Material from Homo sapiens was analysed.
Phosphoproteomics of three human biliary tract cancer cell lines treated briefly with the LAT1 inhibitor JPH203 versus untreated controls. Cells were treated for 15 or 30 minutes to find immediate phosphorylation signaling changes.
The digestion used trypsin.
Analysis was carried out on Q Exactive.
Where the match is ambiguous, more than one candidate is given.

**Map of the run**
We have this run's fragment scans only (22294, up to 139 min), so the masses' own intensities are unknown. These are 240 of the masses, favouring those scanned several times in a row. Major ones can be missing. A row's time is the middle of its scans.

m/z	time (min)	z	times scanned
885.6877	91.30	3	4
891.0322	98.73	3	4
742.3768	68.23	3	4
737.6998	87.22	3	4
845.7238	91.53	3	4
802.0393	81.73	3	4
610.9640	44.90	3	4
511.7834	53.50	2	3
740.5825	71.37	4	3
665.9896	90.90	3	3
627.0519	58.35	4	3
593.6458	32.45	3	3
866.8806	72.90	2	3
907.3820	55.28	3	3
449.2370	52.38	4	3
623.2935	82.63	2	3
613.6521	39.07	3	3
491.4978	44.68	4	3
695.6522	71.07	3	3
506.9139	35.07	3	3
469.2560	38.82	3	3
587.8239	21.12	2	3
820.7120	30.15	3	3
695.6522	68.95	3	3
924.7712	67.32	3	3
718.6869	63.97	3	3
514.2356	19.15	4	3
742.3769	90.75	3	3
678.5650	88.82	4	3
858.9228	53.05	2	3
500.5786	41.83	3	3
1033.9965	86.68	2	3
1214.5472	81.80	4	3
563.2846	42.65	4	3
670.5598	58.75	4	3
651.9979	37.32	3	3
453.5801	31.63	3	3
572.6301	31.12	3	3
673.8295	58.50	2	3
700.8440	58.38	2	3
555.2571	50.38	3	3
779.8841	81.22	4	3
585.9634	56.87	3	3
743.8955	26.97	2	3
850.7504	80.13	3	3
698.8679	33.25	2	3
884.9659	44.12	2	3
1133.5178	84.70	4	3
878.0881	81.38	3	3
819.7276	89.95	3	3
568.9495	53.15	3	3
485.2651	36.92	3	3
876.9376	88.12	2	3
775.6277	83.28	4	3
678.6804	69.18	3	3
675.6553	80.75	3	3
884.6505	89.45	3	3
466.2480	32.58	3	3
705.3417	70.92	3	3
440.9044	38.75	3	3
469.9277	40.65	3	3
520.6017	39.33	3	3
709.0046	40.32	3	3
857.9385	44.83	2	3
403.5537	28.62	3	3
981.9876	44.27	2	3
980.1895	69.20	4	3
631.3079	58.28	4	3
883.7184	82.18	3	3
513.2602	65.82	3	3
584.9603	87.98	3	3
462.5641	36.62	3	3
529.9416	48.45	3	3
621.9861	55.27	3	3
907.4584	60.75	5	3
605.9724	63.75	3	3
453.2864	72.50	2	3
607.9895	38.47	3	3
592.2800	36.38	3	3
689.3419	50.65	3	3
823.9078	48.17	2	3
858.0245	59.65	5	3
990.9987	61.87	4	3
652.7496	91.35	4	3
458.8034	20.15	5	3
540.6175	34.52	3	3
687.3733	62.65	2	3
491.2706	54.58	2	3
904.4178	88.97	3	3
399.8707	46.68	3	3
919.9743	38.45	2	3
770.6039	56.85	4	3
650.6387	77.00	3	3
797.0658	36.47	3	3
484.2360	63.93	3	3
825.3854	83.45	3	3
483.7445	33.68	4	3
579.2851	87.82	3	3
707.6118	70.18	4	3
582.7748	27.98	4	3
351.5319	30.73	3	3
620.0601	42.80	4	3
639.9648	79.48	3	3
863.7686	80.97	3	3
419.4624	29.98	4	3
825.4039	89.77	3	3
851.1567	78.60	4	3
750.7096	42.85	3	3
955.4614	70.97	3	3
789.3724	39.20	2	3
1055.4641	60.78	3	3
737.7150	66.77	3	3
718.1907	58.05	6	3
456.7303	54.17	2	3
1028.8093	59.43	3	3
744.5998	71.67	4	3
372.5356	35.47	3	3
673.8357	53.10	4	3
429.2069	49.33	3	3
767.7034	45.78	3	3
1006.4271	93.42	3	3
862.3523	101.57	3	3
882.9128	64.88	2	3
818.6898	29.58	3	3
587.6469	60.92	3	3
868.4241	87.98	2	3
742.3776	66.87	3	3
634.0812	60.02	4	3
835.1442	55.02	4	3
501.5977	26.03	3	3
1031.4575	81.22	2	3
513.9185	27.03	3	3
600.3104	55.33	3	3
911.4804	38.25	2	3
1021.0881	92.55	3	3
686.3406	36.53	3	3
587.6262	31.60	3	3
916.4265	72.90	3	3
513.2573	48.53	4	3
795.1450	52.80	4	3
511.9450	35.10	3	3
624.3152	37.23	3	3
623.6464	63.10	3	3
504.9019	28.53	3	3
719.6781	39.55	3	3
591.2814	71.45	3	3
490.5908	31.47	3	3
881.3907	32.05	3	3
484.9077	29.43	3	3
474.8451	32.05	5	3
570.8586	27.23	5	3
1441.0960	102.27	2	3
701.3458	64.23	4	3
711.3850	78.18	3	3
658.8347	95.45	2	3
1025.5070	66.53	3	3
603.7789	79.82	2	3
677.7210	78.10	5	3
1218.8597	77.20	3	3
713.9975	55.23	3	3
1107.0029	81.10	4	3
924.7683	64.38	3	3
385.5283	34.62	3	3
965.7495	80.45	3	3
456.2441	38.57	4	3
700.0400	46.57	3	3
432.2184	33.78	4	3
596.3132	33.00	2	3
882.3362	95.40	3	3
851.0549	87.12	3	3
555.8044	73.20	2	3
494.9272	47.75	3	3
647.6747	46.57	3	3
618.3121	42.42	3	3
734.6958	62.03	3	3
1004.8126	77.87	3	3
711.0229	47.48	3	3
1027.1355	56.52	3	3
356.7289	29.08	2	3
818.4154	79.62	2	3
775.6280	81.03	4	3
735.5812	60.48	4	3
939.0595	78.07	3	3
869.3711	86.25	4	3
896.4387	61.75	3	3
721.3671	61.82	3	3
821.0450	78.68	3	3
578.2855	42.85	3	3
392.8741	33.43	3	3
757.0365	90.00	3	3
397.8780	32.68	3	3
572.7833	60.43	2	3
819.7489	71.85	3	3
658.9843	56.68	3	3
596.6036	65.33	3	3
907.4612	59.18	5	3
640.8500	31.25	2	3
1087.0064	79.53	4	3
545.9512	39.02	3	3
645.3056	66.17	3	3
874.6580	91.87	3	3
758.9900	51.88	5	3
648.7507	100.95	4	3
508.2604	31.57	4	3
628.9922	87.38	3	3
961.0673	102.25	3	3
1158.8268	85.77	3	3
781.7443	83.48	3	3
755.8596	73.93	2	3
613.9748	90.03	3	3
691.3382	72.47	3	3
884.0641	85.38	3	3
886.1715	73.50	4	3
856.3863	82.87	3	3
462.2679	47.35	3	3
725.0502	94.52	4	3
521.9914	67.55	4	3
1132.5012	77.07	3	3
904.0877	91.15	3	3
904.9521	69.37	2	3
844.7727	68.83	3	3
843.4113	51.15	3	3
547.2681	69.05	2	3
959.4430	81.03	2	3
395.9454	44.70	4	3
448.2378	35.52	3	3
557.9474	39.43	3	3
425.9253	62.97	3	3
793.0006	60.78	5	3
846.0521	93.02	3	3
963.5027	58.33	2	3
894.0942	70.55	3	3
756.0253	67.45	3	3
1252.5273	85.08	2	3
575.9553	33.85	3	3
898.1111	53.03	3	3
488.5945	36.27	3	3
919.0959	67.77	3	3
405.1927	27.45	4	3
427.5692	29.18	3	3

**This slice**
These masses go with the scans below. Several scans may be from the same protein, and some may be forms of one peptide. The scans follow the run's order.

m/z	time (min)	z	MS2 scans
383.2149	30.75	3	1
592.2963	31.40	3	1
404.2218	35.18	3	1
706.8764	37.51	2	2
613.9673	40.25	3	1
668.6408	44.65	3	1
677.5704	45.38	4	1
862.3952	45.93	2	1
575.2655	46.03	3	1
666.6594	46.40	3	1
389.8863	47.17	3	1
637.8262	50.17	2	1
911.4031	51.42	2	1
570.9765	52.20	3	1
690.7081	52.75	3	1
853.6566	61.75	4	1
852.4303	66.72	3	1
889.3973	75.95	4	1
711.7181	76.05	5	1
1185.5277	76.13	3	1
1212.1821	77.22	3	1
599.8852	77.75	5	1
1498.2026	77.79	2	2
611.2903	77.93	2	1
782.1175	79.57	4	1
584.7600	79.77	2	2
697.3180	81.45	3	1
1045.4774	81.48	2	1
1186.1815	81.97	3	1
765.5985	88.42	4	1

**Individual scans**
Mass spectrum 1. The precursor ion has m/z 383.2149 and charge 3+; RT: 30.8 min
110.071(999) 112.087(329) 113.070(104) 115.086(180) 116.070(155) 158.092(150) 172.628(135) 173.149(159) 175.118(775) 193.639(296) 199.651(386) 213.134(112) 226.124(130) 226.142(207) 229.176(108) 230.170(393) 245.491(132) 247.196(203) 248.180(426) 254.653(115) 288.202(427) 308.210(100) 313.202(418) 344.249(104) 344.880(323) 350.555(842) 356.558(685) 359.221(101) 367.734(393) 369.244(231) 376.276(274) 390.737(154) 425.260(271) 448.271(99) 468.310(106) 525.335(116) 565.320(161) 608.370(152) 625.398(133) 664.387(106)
Fragment matches: 110.071 [Imm-H], 112.087 [Imm-R-NH3], 158.092 [y1-NH3], 175.118 [y1], 193.639 [b1 2+], 213.134 [y3 2+], 230.170 [intact tag], 254.653 [y4-H3PO4 2+], 288.202 [y2], 313.202 [b4-H3PO4 2+], 350.555 [precursor-H3PO4 3+], 425.260 [y3], 468.310 [b2-NH3], 525.335 [b3-NH3], 565.320 [y5-H3PO4], 625.398 [b4-H3PO4], 664.387 [y6-H3PO4]
Possible peptides:
1. (tmt)-RVGT(ph)HIR (confident, 99%)
Source protein: Large ribosomal subunit protein eL36 (RPL36, Q9Y3U8)

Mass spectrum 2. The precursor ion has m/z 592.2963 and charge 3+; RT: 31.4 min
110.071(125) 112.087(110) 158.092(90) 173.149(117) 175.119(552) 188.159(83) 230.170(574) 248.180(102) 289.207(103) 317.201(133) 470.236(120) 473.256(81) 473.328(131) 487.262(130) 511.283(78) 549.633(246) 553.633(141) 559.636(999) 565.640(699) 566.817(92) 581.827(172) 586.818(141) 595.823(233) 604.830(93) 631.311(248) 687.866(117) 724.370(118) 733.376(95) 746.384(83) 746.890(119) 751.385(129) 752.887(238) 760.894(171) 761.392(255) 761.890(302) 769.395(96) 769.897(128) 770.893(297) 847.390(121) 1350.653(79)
Fragment matches: 112.087 [Imm-R-NH3], 158.092 [y1-NH3], 175.119 [y1], 230.170 [intact tag], 289.207 [a1], 317.201 [b1], 470.236 [y4-NH3], 473.256 [b3-H3PO4], 487.262 [y4], 559.636 [precursor-H3PO4 3+], 595.823 [b8-H3PO4 2+], 631.311 [y6], 687.866 [b10-H3PO4 2+], 847.390 [y8]
Possible peptides:
1. (tmt)-SSS(ph)K(tmt)SEGSPSQR (tentative, 50%)
2. (tmt)-SS(ph)SK(tmt)SEGSPSQR (tentative, 45%)
The site of the modification is ambiguous.
Source protein: Mitogen-activated protein kinase kinase kinase kinase 4 (MAP4K4, O95819)

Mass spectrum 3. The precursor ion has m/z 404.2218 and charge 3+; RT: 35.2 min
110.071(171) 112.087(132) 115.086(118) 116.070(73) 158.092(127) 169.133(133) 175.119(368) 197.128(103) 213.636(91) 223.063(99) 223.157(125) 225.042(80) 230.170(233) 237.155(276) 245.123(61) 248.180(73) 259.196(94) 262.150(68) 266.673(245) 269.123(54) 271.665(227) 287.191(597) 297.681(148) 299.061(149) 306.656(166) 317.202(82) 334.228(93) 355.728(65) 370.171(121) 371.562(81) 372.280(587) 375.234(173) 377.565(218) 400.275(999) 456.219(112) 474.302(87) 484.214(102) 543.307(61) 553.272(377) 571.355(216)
Fragment matches: 112.087 [Imm-R-NH3], 158.092 [y1-NH3], 175.119 [y1], 230.170 [intact tag], 237.155 [b2 2+], 245.123 [y2-NH3], 262.150 [y2], 271.665 [b3-H3PO4 2+], 317.202 [b1], 371.562 [precursor-H3PO4 3+], 375.234 [y3], 474.302 [y4], 571.355 [y5]
Possible peptides:
1. (tmt)-SRS(ph)PVLSR (confident, 99%)
Source protein: Mitogen-activated protein kinase kinase kinase kinase 4 (MAP4K4, O95819)

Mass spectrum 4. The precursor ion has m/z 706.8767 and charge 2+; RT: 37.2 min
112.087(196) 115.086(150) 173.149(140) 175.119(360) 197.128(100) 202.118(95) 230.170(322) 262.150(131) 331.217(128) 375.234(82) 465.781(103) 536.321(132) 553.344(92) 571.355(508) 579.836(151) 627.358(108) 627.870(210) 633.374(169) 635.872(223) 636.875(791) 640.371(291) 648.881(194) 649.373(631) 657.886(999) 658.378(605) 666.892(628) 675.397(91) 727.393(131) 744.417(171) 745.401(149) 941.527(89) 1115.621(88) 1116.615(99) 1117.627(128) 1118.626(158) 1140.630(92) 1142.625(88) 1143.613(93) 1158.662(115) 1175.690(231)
Compared with scan 3, this peptide measures about 202.10 Da heavier. Recurring here: that scan's y1, y2, y3 and y5.
Fragment matches: 112.087 [Imm-R-NH3], 175.119 [y1], 230.170 [intact tag], 262.150 [y2], 331.217 [b1], 375.234 [y3], 553.344 [y5-H2O], 571.355 [y5], 640.371 [y6-H3PO4], 657.886 [precursor-H3PO4 2+], 675.397 [b4], 744.417 [b5-H3PO4]
Possible peptides:
1. (tmt)-TTSRS(ph)PVLSR (confident, 98%)
Source protein: Mitogen-activated protein kinase kinase kinase kinase 4 (MAP4K4, O95819)

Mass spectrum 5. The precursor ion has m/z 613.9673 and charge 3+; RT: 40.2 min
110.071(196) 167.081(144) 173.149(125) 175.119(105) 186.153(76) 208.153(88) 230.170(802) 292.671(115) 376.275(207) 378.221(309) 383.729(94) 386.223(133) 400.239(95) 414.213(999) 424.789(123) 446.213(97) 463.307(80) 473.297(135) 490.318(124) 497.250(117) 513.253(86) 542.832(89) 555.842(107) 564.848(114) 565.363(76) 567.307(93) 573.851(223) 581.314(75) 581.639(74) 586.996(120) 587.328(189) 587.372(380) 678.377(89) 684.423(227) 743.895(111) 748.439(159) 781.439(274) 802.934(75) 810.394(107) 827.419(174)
Fragment matches: 110.071 [Imm-H], 230.170 [intact tag], 376.275 [y1], 463.307 [y2], 473.297 [b2], 581.314 [precursor-H3PO4 3+]
Possible peptides:
1. (tmt)-SRS(ph)PHLDDC(cam)SK(tmt) (leaning, 75%)
2. (tmt)-S(ph)RSPHLDDC(cam)SK(tmt) (doubtful, 5%)
3. anything else (doubtful, 20%)
The site of the modification is ambiguous.
Source protein: CASP8-associated protein 2 (CASP8AP2, Q9UKL3)

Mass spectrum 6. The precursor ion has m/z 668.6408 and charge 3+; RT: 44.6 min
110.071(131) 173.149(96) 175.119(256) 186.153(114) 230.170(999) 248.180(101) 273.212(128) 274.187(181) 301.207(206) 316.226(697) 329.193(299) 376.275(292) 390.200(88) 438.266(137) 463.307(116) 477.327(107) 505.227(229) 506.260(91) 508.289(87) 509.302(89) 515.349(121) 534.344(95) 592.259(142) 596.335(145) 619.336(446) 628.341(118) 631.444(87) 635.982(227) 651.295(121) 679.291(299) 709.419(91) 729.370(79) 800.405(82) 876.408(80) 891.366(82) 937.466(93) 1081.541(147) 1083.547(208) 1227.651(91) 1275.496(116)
Fragment matches: 230.170 [intact tag], 316.226 [y3 2+], 376.275 [y1], 390.200 [b1], 505.227 [b2], 508.289 [y7-H3PO4 2+], 515.349 [y2-NH3], 592.259 [b3], 631.444 [y3], 635.982 [precursor-H3PO4 3+], 651.295 [a4], 679.291 [b4], 891.366 [b6], 1227.651 [y9-H3PO4], 1275.496 [b10-H3PO4]
Possible peptides:
1. (tmt)-C(cam)DSSPDS(ph)AEDVRK(tmt) (confident, 99%)
Source protein: Alpha-2-HS-glycoprotein (AHSG, P12763, Bos taurus), a common contaminant

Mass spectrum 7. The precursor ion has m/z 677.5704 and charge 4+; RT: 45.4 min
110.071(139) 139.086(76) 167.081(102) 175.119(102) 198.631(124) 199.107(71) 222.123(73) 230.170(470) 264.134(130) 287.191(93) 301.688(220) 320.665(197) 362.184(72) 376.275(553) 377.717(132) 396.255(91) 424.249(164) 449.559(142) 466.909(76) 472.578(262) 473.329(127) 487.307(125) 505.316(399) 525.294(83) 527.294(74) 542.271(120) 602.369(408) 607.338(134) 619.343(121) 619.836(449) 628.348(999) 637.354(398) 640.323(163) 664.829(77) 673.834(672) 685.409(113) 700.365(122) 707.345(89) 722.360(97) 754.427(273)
Fragment matches: 110.071 [Imm-H], 199.107 [internal-PT], 230.170 [intact tag], 287.191 [b1], 301.688 [y3 2+], 320.665 [b4 2+], 362.184 [b5-H2O 2+], 376.275 [y1], 396.255 [a2], 424.249 [b2], 487.307 [y2-H2O], 505.316 [y2], 525.294 [b3], 542.271 [b8 2+], 602.369 [y3], 640.323 [b4], 673.834 [b11-H3PO4 2+], 685.409 [y4-H3PO4], 722.360 [b12-H3PO4 2+]
Possible peptides:
1. (tmt)-GHTDTEGRPPS(ph)PPPTST(ph)PEK(tmt) with an M+1 precursor (leaning, 65%)
2. (tmt)-GHTDTEGRPPS(ph)PPPTS(ph)TPEK(tmt) with an M+1 precursor (doubtful, 10%)
3. (tmt)-GHTDTEGRPPS(ph)PPPT(ph)STPEK(tmt) with an M+1 precursor (doubtful, 10%)
4. (tmt)-GHTDT(ph)EGRPPSPPPTST(ph)PEK(tmt) with an M+1 precursor (doubtful, 5%)
The site of the modification is ambiguous.
Source protein: Heat shock factor protein 1 (HSF1, Q00613)

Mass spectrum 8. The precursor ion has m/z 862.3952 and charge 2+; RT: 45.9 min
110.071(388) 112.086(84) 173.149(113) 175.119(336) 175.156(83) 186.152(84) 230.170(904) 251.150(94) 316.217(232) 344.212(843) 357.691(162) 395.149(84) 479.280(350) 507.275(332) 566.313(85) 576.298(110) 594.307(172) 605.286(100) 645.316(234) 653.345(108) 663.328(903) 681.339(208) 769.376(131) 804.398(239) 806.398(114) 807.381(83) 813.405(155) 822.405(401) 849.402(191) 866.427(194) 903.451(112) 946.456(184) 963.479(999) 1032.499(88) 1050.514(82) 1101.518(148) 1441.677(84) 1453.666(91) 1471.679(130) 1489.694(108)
Fragment matches: 110.071 [Imm-H], 112.086 [Imm-R-NH3], 175.119 [y1], 230.170 [intact tag], 251.150 [internal-HL], 316.217 [a1], 344.212 [b1], 395.149 [internal-PC(cam)H], 479.280 [a2], 507.275 [b2], 566.313 [a3], 576.298 [b3-H2O], 594.307 [b3], 605.286 [internal-PPC(cam)HL], 663.328 [b4-H3PO4], 769.376 [y6], 813.405 [precursor-H3PO4 2+], 849.402 [y7-NH3], 866.427 [y7], 946.456 [y8-NH3], 963.479 [y8], 1032.499 [y9-H3PO4]
Possible peptides:
1. (tmt)-NYSS(ph)PPPC(cam)HLSR (fairly confident, 95%)
Source protein: Transcriptional repressor NF-X1 (NFX1, Q12986)

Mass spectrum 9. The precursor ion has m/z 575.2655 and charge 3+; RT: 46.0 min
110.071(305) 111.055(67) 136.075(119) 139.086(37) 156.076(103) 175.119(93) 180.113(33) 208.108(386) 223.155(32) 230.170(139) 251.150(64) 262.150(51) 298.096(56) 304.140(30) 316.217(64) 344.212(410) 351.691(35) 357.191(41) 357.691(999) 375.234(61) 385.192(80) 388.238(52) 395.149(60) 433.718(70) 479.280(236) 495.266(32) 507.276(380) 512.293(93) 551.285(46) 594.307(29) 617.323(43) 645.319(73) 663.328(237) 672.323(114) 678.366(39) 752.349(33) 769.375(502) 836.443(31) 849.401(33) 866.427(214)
Same neutral mass as scan 8, in a different charge state and at about the same time. The peaks in common include that scan's b1, b2, b3, y1, y6 and y7.
Fragment matches: 110.071 [Imm-H], 136.075 [Imm-Y], 175.119 [y1], 223.155 [internal-HL-CO], 230.170 [intact tag], 251.150 [internal-HL], 262.150 [y2], 298.096 [internal-C(cam)H], 316.217 [a1], 344.212 [b1], 375.234 [y3], 385.192 [y6 2+], 395.149 [internal-PC(cam)H], 433.718 [y7 2+], 479.280 [a2], 495.266 [y4-NH3], 507.276 [b2], 512.293 [y4], 594.307 [b3], 663.328 [b4-H3PO4], 672.323 [y5], 752.349 [y6-NH3], 769.375 [y6], 849.401 [y7-NH3], 866.427 [y7]
Possible peptides:
1. (tmt)-NYSS(ph)PPPC(cam)HLSR (confident, 98%)
Source protein: Transcriptional repressor NF-X1 (NFX1, Q12986)

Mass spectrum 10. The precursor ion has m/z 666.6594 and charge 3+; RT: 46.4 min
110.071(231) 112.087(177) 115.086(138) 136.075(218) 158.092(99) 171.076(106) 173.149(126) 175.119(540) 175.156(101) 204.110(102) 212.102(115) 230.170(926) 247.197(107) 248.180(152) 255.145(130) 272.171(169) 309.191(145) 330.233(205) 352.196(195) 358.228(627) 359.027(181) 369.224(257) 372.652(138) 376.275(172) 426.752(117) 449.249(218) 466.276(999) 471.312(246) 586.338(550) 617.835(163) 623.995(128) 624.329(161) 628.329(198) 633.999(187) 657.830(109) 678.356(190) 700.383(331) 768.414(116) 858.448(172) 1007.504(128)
Fragment matches: 112.087 [Imm-R-NH3], 136.075 [Imm-Y], 158.092 [y1-NH3], 175.119 [y1], 230.170 [intact tag], 255.145 [y2-NH3], 272.171 [y2], 330.233 [a1], 352.196 [y3-NH3], 358.228 [b1], 369.224 [y3], 449.249 [y4-NH3], 466.276 [y4], 471.312 [b2], 586.338 [b3], 633.999 [precursor-H3PO4 3+], 657.830 [y12-H3PO4 2+], 700.383 [b4], 768.414 [y6-NH3], 858.448 [b6]
Possible peptides:
1. (tmt)-QIDNTGSS(ph)TYRPPPR (doubtful, 30%)
2. (tmt)-QIDNTGSST(ph)YRPPPR (doubtful, 30%)
3. (tmt)-QIDNTGS(ph)STYRPPPR (doubtful, 30%)
4. (tmt)-QIDNT(ph)GSSTYRPPPR (doubtful, 10%)
The site of the modification is ambiguous.
Source protein: Palmitoyltransferase ZDHHC18 (ZDHHC18, Q9NUE0)

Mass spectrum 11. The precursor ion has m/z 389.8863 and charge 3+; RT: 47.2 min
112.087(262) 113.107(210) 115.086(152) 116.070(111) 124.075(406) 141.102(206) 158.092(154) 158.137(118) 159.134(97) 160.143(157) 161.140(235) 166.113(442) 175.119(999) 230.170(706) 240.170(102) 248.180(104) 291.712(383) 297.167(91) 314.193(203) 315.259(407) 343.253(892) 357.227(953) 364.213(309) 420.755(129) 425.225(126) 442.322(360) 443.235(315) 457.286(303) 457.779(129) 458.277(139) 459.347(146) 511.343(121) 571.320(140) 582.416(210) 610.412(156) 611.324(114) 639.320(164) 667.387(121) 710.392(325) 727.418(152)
Fragment matches: 112.087 [Imm-R-NH3], 158.092 [y1-NH3], 166.113 [y2 2+], 175.119 [y1], 230.170 [intact tag], 314.193 [y2-NH3], 315.259 [a1], 343.253 [b1], 357.227 [precursor-H3PO4 3+], 364.213 [y6-H3PO4 2+], 442.322 [b2], 443.235 [y3-NH3], 511.343 [b3-H3PO4], 610.412 [b4-H3PO4], 727.418 [y6-H3PO4]
Possible peptides:
1. (tmt)-IVS(ph)VERR (confident, 99%)
Source protein: Caveolae-associated protein 2 (CAVIN2, O95810)

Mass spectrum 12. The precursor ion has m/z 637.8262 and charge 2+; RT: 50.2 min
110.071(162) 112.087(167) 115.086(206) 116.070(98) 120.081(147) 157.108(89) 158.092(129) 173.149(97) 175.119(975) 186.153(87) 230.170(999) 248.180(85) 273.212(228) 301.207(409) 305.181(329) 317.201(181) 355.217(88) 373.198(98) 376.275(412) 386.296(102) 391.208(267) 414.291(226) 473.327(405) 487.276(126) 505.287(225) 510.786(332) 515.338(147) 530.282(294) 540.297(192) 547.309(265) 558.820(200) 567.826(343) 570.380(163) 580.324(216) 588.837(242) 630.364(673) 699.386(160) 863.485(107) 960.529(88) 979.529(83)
Fragment matches: 112.087 [Imm-R-NH3], 120.081 [Imm-F], 157.108 [y1-H2O], 158.092 [y1-NH3], 175.119 [y1], 230.170 [intact tag], 273.212 [a1], 301.207 [b1], 386.296 [a2], 414.291 [b2], 515.338 [b3], 547.309 [y4-H3PO4], 588.837 [precursor-H3PO4 2+], 630.364 [b4], 699.386 [b5-H3PO4]
Possible peptides:
1. (tmt)-ALTDS(ph)FRR (confident, 99%)
Source protein: Sorcin (SRI, P30626)

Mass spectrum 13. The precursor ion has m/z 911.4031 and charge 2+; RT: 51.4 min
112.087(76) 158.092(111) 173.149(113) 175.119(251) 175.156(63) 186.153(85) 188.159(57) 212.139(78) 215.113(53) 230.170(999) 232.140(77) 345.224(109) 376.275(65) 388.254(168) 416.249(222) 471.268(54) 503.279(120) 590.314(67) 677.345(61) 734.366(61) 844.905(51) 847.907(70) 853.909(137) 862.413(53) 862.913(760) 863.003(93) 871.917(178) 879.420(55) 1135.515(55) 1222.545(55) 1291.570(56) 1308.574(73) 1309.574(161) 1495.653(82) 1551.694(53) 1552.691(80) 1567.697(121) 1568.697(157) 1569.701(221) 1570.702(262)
Fragment matches: 112.087 [Imm-R-NH3], 158.092 [y1-NH3], 175.119 [y1], 215.113 [y2-NH3], 230.170 [intact tag], 232.140 [y2], 345.224 [y3], 388.254 [a1], 416.249 [b1], 471.268 [y5-H3PO4], 503.279 [b2], 590.314 [b3], 677.345 [b4], 734.366 [b5], 862.413 [precursor-H3PO4 2+], 1308.574 [y16-H3PO4]
Possible peptides:
1. (tmt)-WSSSGSGSGSGSGS(ph)LGR (tentative, 55%)
2. (tmt)-WSSSGS(ph)GSGSGSGSLGR (doubtful, 10%)
3. (tmt)-WSSSGSGSGSGS(ph)GSLGR (doubtful, 10%)
4. (tmt)-WSSSGSGS(ph)GSGSGSLGR (doubtful, 10%)
The site of the modification is ambiguous.
Source protein: Palmitoyltransferase ZDHHC18 (ZDHHC18, Q9NUE0)

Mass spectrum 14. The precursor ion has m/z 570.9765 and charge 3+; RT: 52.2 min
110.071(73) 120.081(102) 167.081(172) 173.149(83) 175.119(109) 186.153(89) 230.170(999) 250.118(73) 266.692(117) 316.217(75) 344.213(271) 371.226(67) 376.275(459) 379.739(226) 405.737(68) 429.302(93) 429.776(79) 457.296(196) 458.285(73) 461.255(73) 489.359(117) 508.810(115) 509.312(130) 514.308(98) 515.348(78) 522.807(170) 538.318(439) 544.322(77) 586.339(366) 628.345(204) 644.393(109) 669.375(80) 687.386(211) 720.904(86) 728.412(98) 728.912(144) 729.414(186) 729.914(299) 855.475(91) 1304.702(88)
Fragment matches: 230.170 [intact tag], 266.692 [y2 2+], 316.217 [a1], 344.213 [b1], 371.226 [y4-NH3 2+], 376.275 [y1], 379.739 [y4 2+], 429.302 [a2], 457.296 [b2], 514.308 [y7-H3PO4 2+], 515.348 [y2-NH3], 538.318 [precursor-H3PO4 3+], 586.339 [b3], 644.393 [y3-NH3], 669.375 [b4-H2O], 687.386 [b4], 855.475 [b6-H3PO4]
Possible peptides:
1. (tmt)-NLETVS(ph)PERK(tmt) (confident, 99%)
Source protein: Nuclear protein MDM1 (MDM1, Q8TC05)

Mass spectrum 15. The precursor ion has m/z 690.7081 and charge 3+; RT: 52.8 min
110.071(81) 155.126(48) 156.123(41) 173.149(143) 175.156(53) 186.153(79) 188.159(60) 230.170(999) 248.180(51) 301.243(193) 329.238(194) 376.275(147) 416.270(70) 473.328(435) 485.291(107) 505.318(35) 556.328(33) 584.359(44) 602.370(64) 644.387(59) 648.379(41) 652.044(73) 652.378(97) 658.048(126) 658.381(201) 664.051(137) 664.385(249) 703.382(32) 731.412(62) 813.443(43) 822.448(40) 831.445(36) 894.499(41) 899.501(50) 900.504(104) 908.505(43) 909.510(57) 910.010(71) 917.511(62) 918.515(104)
Fragment matches: 230.170 [intact tag], 301.243 [a1], 329.238 [b1], 376.275 [y1], 416.270 [b2], 473.328 [y2], 485.291 [b3-H3PO4], 556.328 [b4-H3PO4], 584.359 [y3-H2O], 602.370 [y3], 644.387 [y8 2+], 658.048 [precursor-H3PO4 3+], 658.381 [precursor-H3PO4 3+ iso1], 731.412 [y4], 822.448 [y12-H3PO4 2+]
Possible peptides:
1. (tmt)-VSS(ph)AEGAAK(tmt)EEPK(tmt) (confident, 98%)
Source protein: Non-histone chromosomal protein HMG-14 (HMGN1, P05114)

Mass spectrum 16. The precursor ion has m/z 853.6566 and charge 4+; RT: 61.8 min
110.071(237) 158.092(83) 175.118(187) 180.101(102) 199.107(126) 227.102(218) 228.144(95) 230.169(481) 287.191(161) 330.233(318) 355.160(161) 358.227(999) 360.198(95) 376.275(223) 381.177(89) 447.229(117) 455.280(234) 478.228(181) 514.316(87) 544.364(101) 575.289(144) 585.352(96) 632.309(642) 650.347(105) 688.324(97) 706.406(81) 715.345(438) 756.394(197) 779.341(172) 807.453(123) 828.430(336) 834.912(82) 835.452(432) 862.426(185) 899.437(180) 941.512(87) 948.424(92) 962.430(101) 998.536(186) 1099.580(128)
Fragment matches: 110.071 [Imm-H], 158.092 [y1-NH3], 175.118 [y1], 199.107 [internal-EP-CO], 227.102 [internal-EP], 228.144 [y2-H2O], 230.169 [intact tag], 287.191 [b1], 330.233 [a2], 355.160 [internal-EQP], 358.227 [b2], 360.198 [y4], 381.177 [internal-PPGE], 447.229 [y5], 455.280 [b3], 478.228 [internal-PPPGE], 575.289 [y7], 632.309 [y8], 706.406 [b6], 715.345 [y9-CH4SO], 779.341 [y9], 807.453 [a7], 828.430 [y10-CH4SO], 834.912 [b16-H3PO4 2+], 835.452 [b7], 941.512 [y11-CH4SO], 998.536 [y12-CH4SO], 1099.580 [y13-CH4SO]
Possible peptides:
1. (tmt)-GAPPPGEPGLS(ph)HSGSEQPEQTGLLM(ox)GGASGGAR (doubtful, 35%)
2. (tmt)-GAPPPGEPGLSHS(ph)GSEQPEQTGLLM(ox)GGASGGAR (doubtful, 25%)
3. (tmt)-GAPPPGEPGLSHSGS(ph)EQPEQTGLLM(ox)GGASGGAR (doubtful, 20%)
4. anything else (doubtful, 20%)
The site of the modification is ambiguous.
Source protein: Basal cell adhesion molecule (BCAM, P50895)

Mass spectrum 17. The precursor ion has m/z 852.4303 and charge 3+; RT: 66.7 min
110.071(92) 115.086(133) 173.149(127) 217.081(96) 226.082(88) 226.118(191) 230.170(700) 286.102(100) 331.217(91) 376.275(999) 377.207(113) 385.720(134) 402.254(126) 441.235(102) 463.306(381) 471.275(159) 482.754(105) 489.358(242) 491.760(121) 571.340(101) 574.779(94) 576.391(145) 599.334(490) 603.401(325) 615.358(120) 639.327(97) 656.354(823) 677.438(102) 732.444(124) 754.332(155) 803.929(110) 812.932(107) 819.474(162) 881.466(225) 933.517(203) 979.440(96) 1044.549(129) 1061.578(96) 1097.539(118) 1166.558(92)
Fragment matches: 217.081 [internal-TD], 226.118 [internal-PQ], 230.170 [intact tag], 331.217 [b1], 376.275 [y1], 402.254 [b2], 471.275 [b3-H3PO4], 489.358 [y2], 599.334 [b4-H3PO4], 603.401 [y3], 656.354 [b5-H3PO4], 732.444 [y4], 754.332 [b5], 819.474 [y5], 881.466 [b7-H3PO4], 933.517 [y6], 979.440 [b7], 1044.549 [y7-NH3], 1061.578 [y7], 1097.539 [b9-H3PO4]
Possible peptides:
1. (tmt)-TAS(ph)QGPQTDSVIQNSENIK(tmt) (confident, 99%)
Source protein: Rho guanine nucleotide exchange factor 12 (ARHGEF12, Q9NZN5)

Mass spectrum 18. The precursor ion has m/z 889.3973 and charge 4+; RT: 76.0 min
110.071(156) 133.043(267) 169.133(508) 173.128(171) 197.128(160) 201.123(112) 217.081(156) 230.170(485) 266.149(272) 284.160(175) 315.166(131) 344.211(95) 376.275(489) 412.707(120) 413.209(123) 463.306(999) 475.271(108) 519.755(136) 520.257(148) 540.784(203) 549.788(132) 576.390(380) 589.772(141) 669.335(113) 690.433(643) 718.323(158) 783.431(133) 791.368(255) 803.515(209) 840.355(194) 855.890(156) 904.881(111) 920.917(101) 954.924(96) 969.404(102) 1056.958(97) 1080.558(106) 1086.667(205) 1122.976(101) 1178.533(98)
Fragment matches: 133.043 [Imm-C(cam)], 169.133 [internal-PV-CO], 173.128 [internal-SI-CO], 197.128 [internal-PV], 201.123 [internal-SI], 217.081 [internal-ES], 230.170 [intact tag], 266.149 [internal-PVS-H2O], 284.160 [internal-PVS], 315.166 [internal-SIN], 344.211 [b1], 376.275 [y1], 463.306 [y2], 576.390 [y3], 589.772 [b8-H3PO4 2+], 690.433 [y4], 718.323 [b10-H3PO4 2+], 783.431 [b5-H3PO4], 803.515 [y5], 840.355 [b12-H3PO4 2+], 904.881 [b13-H3PO4 2+], 969.404 [b14-H3PO4 2+], 1086.667 [y8], 1178.533 [b8-H3PO4]
Possible peptides:
1. (tmt)-NVRS(ph)DIS(ph)DQEEDEESEGC(cam)PVSINLSK(tmt) (confident, 99%)
Source protein: Pericentriolar material 1 protein (PCM1, Q15154)

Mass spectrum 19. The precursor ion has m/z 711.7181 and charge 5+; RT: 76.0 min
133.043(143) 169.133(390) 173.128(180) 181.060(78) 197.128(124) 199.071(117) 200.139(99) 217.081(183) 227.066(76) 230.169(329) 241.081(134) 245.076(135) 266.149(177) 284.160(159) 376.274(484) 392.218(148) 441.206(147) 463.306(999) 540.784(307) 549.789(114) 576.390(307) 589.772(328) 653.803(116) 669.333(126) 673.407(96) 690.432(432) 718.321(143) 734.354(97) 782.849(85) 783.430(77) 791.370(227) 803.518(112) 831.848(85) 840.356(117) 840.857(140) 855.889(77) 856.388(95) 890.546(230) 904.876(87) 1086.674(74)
The same neutral mass as scan 18, at another charge and at about the same time. Shared peaks include scan 18's y1, y2, y3, y4, y5 and y8.
Fragment matches: 133.043 [Imm-C(cam)], 169.133 [internal-PV-CO], 197.128 [internal-PV], 199.071 [internal-ES-H2O], 217.081 [internal-ES], 227.066 [internal-ED-H2O], 230.169 [intact tag], 245.076 [internal-ED], 266.149 [internal-PVS-H2O], 284.160 [internal-PVS], 376.274 [y1], 392.218 [b5-H3PO4 2+], 441.206 [b5 2+], 463.306 [y2], 576.390 [y3], 589.772 [b8-H3PO4 2+], 653.803 [b9-H3PO4 2+], 673.407 [y4-NH3], 690.432 [y4], 718.321 [b10-H3PO4 2+], 782.849 [b11-H3PO4 2+], 783.430 [b5-H3PO4], 803.518 [y5], 840.356 [b12-H3PO4 2+], 840.857 [b12-H3PO4 2+ iso1], 890.546 [y6], 904.876 [b13-H3PO4 2+], 1086.674 [y8]
Possible peptides:
1. (tmt)-NVRS(ph)DIS(ph)DQEEDEESEGC(cam)PVSINLSK(tmt) (confident, 99%)
Source protein: Pericentriolar material 1 protein (PCM1, Q15154)

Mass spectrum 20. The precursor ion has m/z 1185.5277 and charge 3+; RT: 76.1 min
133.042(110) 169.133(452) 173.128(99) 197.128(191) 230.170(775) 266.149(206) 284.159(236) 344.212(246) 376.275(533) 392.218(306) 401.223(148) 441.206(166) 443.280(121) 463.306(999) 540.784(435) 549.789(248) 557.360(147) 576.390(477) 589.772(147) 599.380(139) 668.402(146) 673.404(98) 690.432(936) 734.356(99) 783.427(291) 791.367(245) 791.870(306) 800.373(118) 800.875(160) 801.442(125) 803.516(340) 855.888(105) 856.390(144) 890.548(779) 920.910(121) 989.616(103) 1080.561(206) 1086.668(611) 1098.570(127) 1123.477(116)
The same neutral mass as scan 18, in a different charge state and at about the same time. A modification may sit on another residue here, which would move the fragments between the two sites. Recurring here: that scan's b1, y1, y2, y3, y4, y5 and y8.
Fragment matches: 133.042 [Imm-C(cam)], 169.133 [internal-PV-CO], 197.128 [internal-PV], 230.170 [intact tag], 266.149 [internal-PVS-H2O], 284.159 [internal-PVS], 344.212 [b1], 376.275 [y1], 392.218 [b5-H3PO4 2+], 441.206 [b5 2+], 443.280 [b2], 463.306 [y2], 549.789 [b8-H3PO4 2+], 576.390 [y3], 589.772 [b8-H2O 2+], 599.380 [b3], 668.402 [b4-H3PO4], 673.404 [y4-NH3], 690.432 [y4], 783.427 [b5-H3PO4], 791.870 [y12-NH3 2+], 803.516 [y5], 856.390 [y13-NH3 2+], 890.548 [y6], 920.910 [y14-NH3 2+], 989.616 [y7], 1086.668 [y8], 1098.570 [b8-H3PO4]
Possible peptides:
1. (tmt)-NVRS(ph)DISDQEEDEES(ph)EGC(cam)PVSINLSK(tmt) (leaning, 75%)
2. (tmt)-NVRSDIS(ph)DQEEDEES(ph)EGC(cam)PVSINLSK(tmt) (doubtful, 15%)
The site of the modification is ambiguous.
Source protein: Pericentriolar material 1 protein (PCM1, Q15154)

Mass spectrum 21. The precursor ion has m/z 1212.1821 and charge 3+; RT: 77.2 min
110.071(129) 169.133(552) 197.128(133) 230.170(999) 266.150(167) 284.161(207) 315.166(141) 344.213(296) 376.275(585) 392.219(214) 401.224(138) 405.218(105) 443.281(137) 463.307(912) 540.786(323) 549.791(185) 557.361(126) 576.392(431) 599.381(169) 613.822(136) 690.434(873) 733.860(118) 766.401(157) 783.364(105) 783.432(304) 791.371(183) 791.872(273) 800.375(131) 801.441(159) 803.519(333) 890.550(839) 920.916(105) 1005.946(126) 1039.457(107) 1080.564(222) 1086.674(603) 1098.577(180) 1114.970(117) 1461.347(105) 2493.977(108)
Fragment matches: no ion series assigned
Possible peptides: no confident match

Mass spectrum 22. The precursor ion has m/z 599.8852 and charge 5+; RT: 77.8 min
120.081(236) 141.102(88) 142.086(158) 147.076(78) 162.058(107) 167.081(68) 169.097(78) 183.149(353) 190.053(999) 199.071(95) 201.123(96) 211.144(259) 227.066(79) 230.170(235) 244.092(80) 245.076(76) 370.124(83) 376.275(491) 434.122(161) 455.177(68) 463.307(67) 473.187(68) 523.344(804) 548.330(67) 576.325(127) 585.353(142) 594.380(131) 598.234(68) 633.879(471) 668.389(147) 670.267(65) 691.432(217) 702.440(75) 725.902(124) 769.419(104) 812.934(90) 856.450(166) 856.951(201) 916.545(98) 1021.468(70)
Fragment matches: 120.081 [Imm-F], 141.102 [internal-PA-CO], 162.058 [a1], 169.097 [internal-PA], 183.149 [internal-PL-CO], 190.053 [b1], 211.144 [internal-PL], 227.066 [internal-ED-H2O], 230.170 [intact tag], 244.092 [internal-DQ], 245.076 [internal-ED], 370.124 [b3-CH4SO], 376.275 [y1], 434.122 [b3], 473.187 [internal-EDLD], 523.344 [y2], 576.325 [internal-PPRPQ], 585.353 [y8 2+], 594.380 [y3], 598.234 [b5-CH4SO], 633.879 [y9 2+], 668.389 [y10-H3PO4 2+], 691.432 [y4], 725.902 [y11-H3PO4 2+], 769.419 [y12-H3PO4 2+], 812.934 [y13-H3PO4 2+], 856.450 [y14-H3PO4 2+], 856.951 [y14-H3PO4 2+ iso1], 916.545 [y6]
Possible peptides:
1. (ac)-M(ox)EDLDQSPLVSSSDS(ph)PPRPQPAFK(tmt) (confident, 99%)
Source protein: Reticulon-4 (RTN4, Q9NQC3)

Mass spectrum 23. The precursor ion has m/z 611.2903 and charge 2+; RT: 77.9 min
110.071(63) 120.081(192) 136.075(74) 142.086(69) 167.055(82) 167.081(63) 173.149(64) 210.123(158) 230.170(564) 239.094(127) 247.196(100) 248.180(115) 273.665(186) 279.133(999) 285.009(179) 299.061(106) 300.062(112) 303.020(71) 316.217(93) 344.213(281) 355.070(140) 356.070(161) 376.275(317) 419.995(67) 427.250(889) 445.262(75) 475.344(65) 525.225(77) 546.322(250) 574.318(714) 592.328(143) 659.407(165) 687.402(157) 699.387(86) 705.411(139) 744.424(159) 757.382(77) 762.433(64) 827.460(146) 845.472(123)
Fragment matches: 120.081 [Imm-F], 136.075 [Imm-Y], 230.170 [intact tag], 279.133 [y2], 316.217 [a1], 344.213 [b1], 427.250 [b2-H2O], 445.262 [b2], 574.318 [b3-H2O], 592.328 [b3], 687.402 [b4-H2O], 705.411 [b4], 744.424 [b5-H2O], 762.433 [b5], 845.472 [b6-H3PO4]
Possible peptides:
1. (tmt)-NTFIGT(ph)PY (confident, 98%)
Source protein: Mitogen-activated protein kinase kinase kinase kinase 4 (MAP4K4, O95819) (or a close relative)

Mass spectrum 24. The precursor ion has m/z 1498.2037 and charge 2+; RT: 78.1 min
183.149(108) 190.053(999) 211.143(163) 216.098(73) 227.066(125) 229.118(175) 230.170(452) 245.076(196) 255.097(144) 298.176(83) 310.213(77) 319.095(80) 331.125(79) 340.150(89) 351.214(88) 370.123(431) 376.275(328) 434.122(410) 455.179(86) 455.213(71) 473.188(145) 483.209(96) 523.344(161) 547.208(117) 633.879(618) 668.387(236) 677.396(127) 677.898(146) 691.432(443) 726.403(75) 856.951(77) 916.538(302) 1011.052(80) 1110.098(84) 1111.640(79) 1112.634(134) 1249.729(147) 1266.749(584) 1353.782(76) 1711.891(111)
Fragment matches: 183.149 [internal-PL-CO], 190.053 [b1], 211.143 [internal-PL], 216.098 [internal-QS], 227.066 [internal-ED-H2O], 229.118 [internal-DL], 230.170 [intact tag], 245.076 [internal-ED], 255.097 [b2-CH4SO], 298.176 [internal-SPL], 310.213 [internal-PLV], 319.095 [b2], 331.125 [internal-DQS], 351.214 [internal-PPR], 370.123 [b3-CH4SO], 376.275 [y1], 434.122 [b3], 473.188 [internal-EDLD], 483.209 [b4-CH4SO], 523.344 [y2], 547.208 [b4], 691.432 [y4], 916.538 [y6], 1011.052 [y17-H3PO4 2+], 1249.729 [y9-NH3], 1266.749 [y9], 1711.891 [y14-H3PO4]
Possible peptides:
1. (ac)-M(ox)EDLDQSPLVSSSDS(ph)PPRPQPAFK(tmt) (doubtful, 30%)
2. (ac)-M(ox)EDLDQSPLVSSS(ph)DSPPRPQPAFK(tmt) (doubtful, 30%)
3. (ac)-M(ox)EDLDQSPLVSS(ph)SDSPPRPQPAFK(tmt) (doubtful, 15%)
4. (ac)-M(ox)EDLDQSPLVS(ph)SSDSPPRPQPAFK(tmt) (doubtful, 10%)
5. anything else (doubtful, 15%)
The site of the modification is ambiguous.
Source protein: Reticulon-4 (RTN4, Q9NQC3)

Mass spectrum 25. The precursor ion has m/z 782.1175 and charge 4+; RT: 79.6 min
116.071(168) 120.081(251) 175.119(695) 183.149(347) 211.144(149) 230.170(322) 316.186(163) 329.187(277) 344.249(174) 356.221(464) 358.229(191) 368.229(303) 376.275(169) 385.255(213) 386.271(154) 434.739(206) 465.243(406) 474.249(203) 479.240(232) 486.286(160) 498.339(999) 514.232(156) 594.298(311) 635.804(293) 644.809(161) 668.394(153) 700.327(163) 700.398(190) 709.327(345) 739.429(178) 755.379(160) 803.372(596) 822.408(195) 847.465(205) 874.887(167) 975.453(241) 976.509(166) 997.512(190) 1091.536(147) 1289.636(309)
Fragment matches: no ion series assigned
Possible peptides: unknown

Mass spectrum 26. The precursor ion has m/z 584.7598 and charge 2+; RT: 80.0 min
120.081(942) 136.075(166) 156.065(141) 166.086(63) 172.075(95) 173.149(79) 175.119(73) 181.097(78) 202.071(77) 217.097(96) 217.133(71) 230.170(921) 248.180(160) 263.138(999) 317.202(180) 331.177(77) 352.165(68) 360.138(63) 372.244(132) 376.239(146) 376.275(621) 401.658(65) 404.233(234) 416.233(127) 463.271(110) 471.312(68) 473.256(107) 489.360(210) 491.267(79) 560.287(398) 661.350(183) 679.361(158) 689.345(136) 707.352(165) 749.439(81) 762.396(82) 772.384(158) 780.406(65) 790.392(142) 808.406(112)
Fragment matches: 120.081 [Imm-F], 166.086 [y1], 230.170 [intact tag], 263.138 [y2], 317.202 [b1], 376.239 [a2], 404.233 [b2], 463.271 [a3], 473.256 [b3-H2O], 491.267 [b3], 560.287 [b4-H2O], 707.352 [b5-H2O], 808.406 [b6-H3PO4]
Possible peptides:
1. (tmt)-SSSSFT(ph)PF (tentative, 50%)
2. (tmt)-SSSS(ph)FTPF (tentative, 50%)
The site of the modification is ambiguous.
Source protein: Mitogen-activated protein kinase kinase kinase kinase 4 (MAP4K4, O95819)

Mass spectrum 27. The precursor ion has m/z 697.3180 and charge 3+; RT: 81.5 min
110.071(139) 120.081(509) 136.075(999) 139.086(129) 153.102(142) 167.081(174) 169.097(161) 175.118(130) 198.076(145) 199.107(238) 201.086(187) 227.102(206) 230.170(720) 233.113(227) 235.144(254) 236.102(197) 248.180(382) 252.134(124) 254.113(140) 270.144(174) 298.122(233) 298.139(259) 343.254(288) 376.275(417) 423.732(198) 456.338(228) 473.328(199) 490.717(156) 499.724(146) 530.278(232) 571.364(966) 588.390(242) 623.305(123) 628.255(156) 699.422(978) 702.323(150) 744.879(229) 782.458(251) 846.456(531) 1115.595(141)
Fragment matches: 136.075 [Imm-Y], 230.170 [intact tag], 233.113 [y2], 252.134 [internal-PAT-H2O], 270.144 [internal-PAT], 343.254 [b1], 456.338 [b2], 571.364 [b3], 699.422 [b4], 782.458 [b5-CH4SO], 846.456 [b5], 1115.595 [b8]
Possible peptides:
1. (tmt)-ILDQM(ox)PATPSS(ph)PMYVD (tentative, 55%)
2. (tmt)-ILDQM(ox)PATPSSPMY(ph)VD (doubtful, 20%)
3. (tmt)-ILDQM(ox)PATPS(ph)SPMYVD (doubtful, 15%)
4. anything else (doubtful, 10%)
The site of the modification is ambiguous.
Source protein: Dual specificity mitogen-activated protein kinase kinase 4 (MAP2K4, P45985)

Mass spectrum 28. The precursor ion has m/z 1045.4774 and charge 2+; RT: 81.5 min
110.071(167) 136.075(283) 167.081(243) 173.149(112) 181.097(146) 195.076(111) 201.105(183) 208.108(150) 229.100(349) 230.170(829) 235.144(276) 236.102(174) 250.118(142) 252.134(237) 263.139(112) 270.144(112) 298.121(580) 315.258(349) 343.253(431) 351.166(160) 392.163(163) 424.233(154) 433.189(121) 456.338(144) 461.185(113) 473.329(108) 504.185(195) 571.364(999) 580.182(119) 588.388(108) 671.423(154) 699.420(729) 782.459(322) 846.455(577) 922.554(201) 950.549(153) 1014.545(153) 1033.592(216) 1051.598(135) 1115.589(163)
Fragment matches: 136.075 [Imm-Y], 230.170 [intact tag], 252.134 [internal-PAT-H2O], 270.144 [internal-PAT], 315.258 [a1], 343.253 [b1], 392.163 [internal-PMY], 456.338 [b2], 571.364 [b3], 580.182 [internal-PSS(ph)PM], 671.423 [a4], 699.420 [b4], 782.459 [b5-CH4SO], 846.455 [b5], 950.549 [b7-CH4SO], 1014.545 [b7], 1051.598 [b8-CH4SO], 1115.589 [b8]
Possible peptides:
1. (tmt)-ILDQM(ox)PATPSS(ph)PMYVD (leaning, 80%)
2. (tmt)-ILDQM(ox)PATPS(ph)SPMYVD (doubtful, 5%)
The site of the modification is ambiguous.
Source protein: Dual specificity mitogen-activated protein kinase kinase 4 (MAP2K4, P45985)

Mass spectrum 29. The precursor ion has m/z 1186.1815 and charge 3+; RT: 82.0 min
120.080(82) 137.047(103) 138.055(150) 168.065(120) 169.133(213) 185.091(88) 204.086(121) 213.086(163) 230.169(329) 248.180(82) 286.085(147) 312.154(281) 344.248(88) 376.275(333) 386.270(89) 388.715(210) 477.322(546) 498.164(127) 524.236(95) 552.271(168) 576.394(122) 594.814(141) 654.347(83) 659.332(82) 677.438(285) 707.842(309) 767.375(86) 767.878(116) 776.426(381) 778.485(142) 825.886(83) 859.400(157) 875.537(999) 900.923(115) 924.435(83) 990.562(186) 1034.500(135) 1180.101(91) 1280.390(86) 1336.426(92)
Fragment matches: 120.080 [Imm-F], 185.091 [internal-PD-CO], 213.086 [internal-PD], 230.169 [intact tag], 312.154 [internal-DPV], 376.275 [y1], 386.270 [b1], 388.715 [b4 2+], 477.322 [y2], 524.236 [internal-PDPVD], 552.271 [b7-H3PO4 2+], 576.394 [y3], 677.438 [y4], 776.426 [b4], 778.485 [y5], 875.537 [y6], 990.562 [y7], 1034.500 [b6]
Possible peptides:
1. (tmt)-RQFDEES(ph)LESFS(ph)S(ph)M(ox)PDPVDPTTVTK(tmt) (doubtful, 30%)
2. (tmt)-RQFDEES(ph)LES(ph)FS(ph)SM(ox)PDPVDPTTVTK(tmt) (doubtful, 25%)
3. (tmt)-RQFDEES(ph)LES(ph)FSS(ph)M(ox)PDPVDPTTVTK(tmt) (doubtful, 25%)
4. anything else (doubtful, 20%)
The site of the modification is ambiguous.
Source protein: Pericentriolar material 1 protein (PCM1, Q15154)

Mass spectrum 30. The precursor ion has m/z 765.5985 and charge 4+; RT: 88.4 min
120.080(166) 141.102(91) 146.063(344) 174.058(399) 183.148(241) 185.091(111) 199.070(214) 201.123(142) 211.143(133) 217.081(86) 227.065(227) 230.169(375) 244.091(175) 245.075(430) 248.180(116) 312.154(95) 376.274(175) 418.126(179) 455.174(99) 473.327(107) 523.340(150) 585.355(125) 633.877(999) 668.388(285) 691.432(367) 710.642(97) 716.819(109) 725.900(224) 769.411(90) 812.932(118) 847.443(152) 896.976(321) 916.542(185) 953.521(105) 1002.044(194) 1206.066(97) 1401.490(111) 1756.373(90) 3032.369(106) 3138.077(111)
Relative to scan 22, this peptide measures about 63.98 Da heavier. The peaks in common include that scan's y1, y2, y4, y6, y8 2+ and y9 2+.
Fragment matches: 120.080 [Imm-F], 146.063 [a1], 174.058 [b1], 183.148 [internal-PL-CO], 211.143 [internal-PL], 217.081 [internal-ED-CO], 227.065 [internal-ED-H2O], 230.169 [intact tag], 244.091 [internal-DQ], 245.075 [internal-ED], 376.274 [y1], 418.126 [b3], 523.340 [y2], 585.355 [y8 2+], 633.877 [y9 2+], 668.388 [y10-H3PO4 2+], 691.432 [y4], 725.900 [y11-H3PO4 2+], 769.411 [y12-H3PO4 2+], 812.932 [y13-H3PO4 2+], 916.542 [y6]
Possible peptides:
1. (ac)-MEDLDQS(ph)PLVSSSDS(ph)PPRPQPAFK(tmt) (leaning, 75%)
2. (ac)-MEDLDQSPLVS(ph)SSDS(ph)PPRPQPAFK(tmt) (doubtful, 20%)
The site of the modification is ambiguous.
Source protein: Reticulon-4 (RTN4, Q9NQC3)

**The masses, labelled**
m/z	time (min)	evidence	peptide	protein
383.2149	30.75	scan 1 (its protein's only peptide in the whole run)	(tmt)-RVGT(ph)HIR	RPL36 (rests on one peptide)
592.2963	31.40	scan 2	(tmt)-SSS(ph)K(tmt)SEGSPSQR (site uncertain)	MAP4K4
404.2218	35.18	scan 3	(tmt)-SRS(ph)PVLSR	MAP4K4
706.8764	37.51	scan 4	(tmt)-TTSRS(ph)PVLSR	MAP4K4
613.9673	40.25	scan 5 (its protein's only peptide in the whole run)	(tmt)-SRS(ph)PHLDDC(cam)SK(tmt) (site uncertain)	CASP8AP2 (rests on one peptide)
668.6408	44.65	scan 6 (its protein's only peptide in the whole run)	(tmt)-C(cam)DSSPDS(ph)AEDVRK(tmt)	AHSG of Bos taurus, a contaminant (rests on one peptide)
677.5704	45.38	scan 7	(tmt)-GHTDTEGRPPS(ph)PPPTST(ph)PEK(tmt) with an M+1 precursor (site uncertain)	HSF1
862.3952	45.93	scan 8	(tmt)-NYSS(ph)PPPC(cam)HLSR	NFX1
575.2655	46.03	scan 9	(tmt)-NYSS(ph)PPPC(cam)HLSR	NFX1
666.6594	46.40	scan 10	(tmt)-QIDNTGSS(ph)TYRPPPR (site uncertain)	ZDHHC18
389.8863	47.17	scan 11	(tmt)-IVS(ph)VERR	CAVIN2
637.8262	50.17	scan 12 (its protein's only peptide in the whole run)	(tmt)-ALTDS(ph)FRR	SRI (rests on one peptide)
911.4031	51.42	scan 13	(tmt)-WSSSGSGSGSGSGS(ph)LGR (site uncertain)	ZDHHC18
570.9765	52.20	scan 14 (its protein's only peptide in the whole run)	(tmt)-NLETVS(ph)PERK(tmt)	MDM1 (rests on one peptide)
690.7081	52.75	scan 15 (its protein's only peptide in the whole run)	(tmt)-VSS(ph)AEGAAK(tmt)EEPK(tmt)	HMGN1 (rests on one peptide)
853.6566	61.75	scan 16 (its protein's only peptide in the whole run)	(tmt)-GAPPPGEPGLS(ph)HSGSEQPEQTGLLM(ox)GGASGGAR (site uncertain)	BCAM (rests on one peptide)
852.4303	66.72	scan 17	(tmt)-TAS(ph)QGPQTDSVIQNSENIK(tmt)	ARHGEF12
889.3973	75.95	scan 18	(tmt)-NVRS(ph)DIS(ph)DQEEDEESEGC(cam)PVSINLSK(tmt)	PCM1
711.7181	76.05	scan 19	(tmt)-NVRS(ph)DIS(ph)DQEEDEESEGC(cam)PVSINLSK(tmt)	PCM1
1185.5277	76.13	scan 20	(tmt)-NVRS(ph)DISDQEEDEES(ph)EGC(cam)PVSINLSK(tmt) (site uncertain)	PCM1
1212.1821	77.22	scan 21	unknown	-
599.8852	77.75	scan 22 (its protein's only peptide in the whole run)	(ac)-M(ox)EDLDQSPLVSSSDS(ph)PPRPQPAFK(tmt)	RTN4 (rests on one peptide)
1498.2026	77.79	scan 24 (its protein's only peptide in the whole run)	(ac)-M(ox)EDLDQSPLVSSSDS(ph)PPRPQPAFK(tmt) (site uncertain)	RTN4 (rests on one peptide)
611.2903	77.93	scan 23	(tmt)-NTFIGT(ph)PY	MAP4K4 (or a close relative)
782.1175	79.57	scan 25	unknown	-
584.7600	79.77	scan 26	(tmt)-SSSSFT(ph)PF (site uncertain)	MAP4K4
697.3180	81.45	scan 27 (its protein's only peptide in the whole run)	(tmt)-ILDQM(ox)PATPSS(ph)PMYVD (site uncertain)	MAP2K4 (rests on one peptide)
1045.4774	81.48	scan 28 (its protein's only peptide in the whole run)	(tmt)-ILDQM(ox)PATPSS(ph)PMYVD (site uncertain)	MAP2K4 (rests on one peptide)
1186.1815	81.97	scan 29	(tmt)-RQFDEES(ph)LESFS(ph)S(ph)M(ox)PDPVDPTTVTK(tmt) (site uncertain)	PCM1
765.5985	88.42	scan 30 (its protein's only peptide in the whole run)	(ac)-MEDLDQS(ph)PLVSSSDS(ph)PPRPQPAFK(tmt) (site uncertain)	RTN4 (rests on one peptide)

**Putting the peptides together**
- Scans 2, 3, 4, 23 and 26: 5 peptides of Mitogen-activated protein kinase kinase kinase kinase 4 (MAP4K4, O95819). These scans cover residues 186-193, 627-636, 708-719 and 852-859 of its 1239 residues. 1 of the peptides could also come from a close relative.
- Scans 10 and 13: 2 peptides of Palmitoyltransferase ZDHHC18 (ZDHHC18, Q9NUE0). These scans cover residues 48-64 and 164-178 of its 388 residues.
- Scans 18, 19, 20 and 29: 2 peptides of Pericentriolar material 1 protein (PCM1, Q15154). These scans cover residues 1251-1275 and 1762-1787 of its 2024 residues.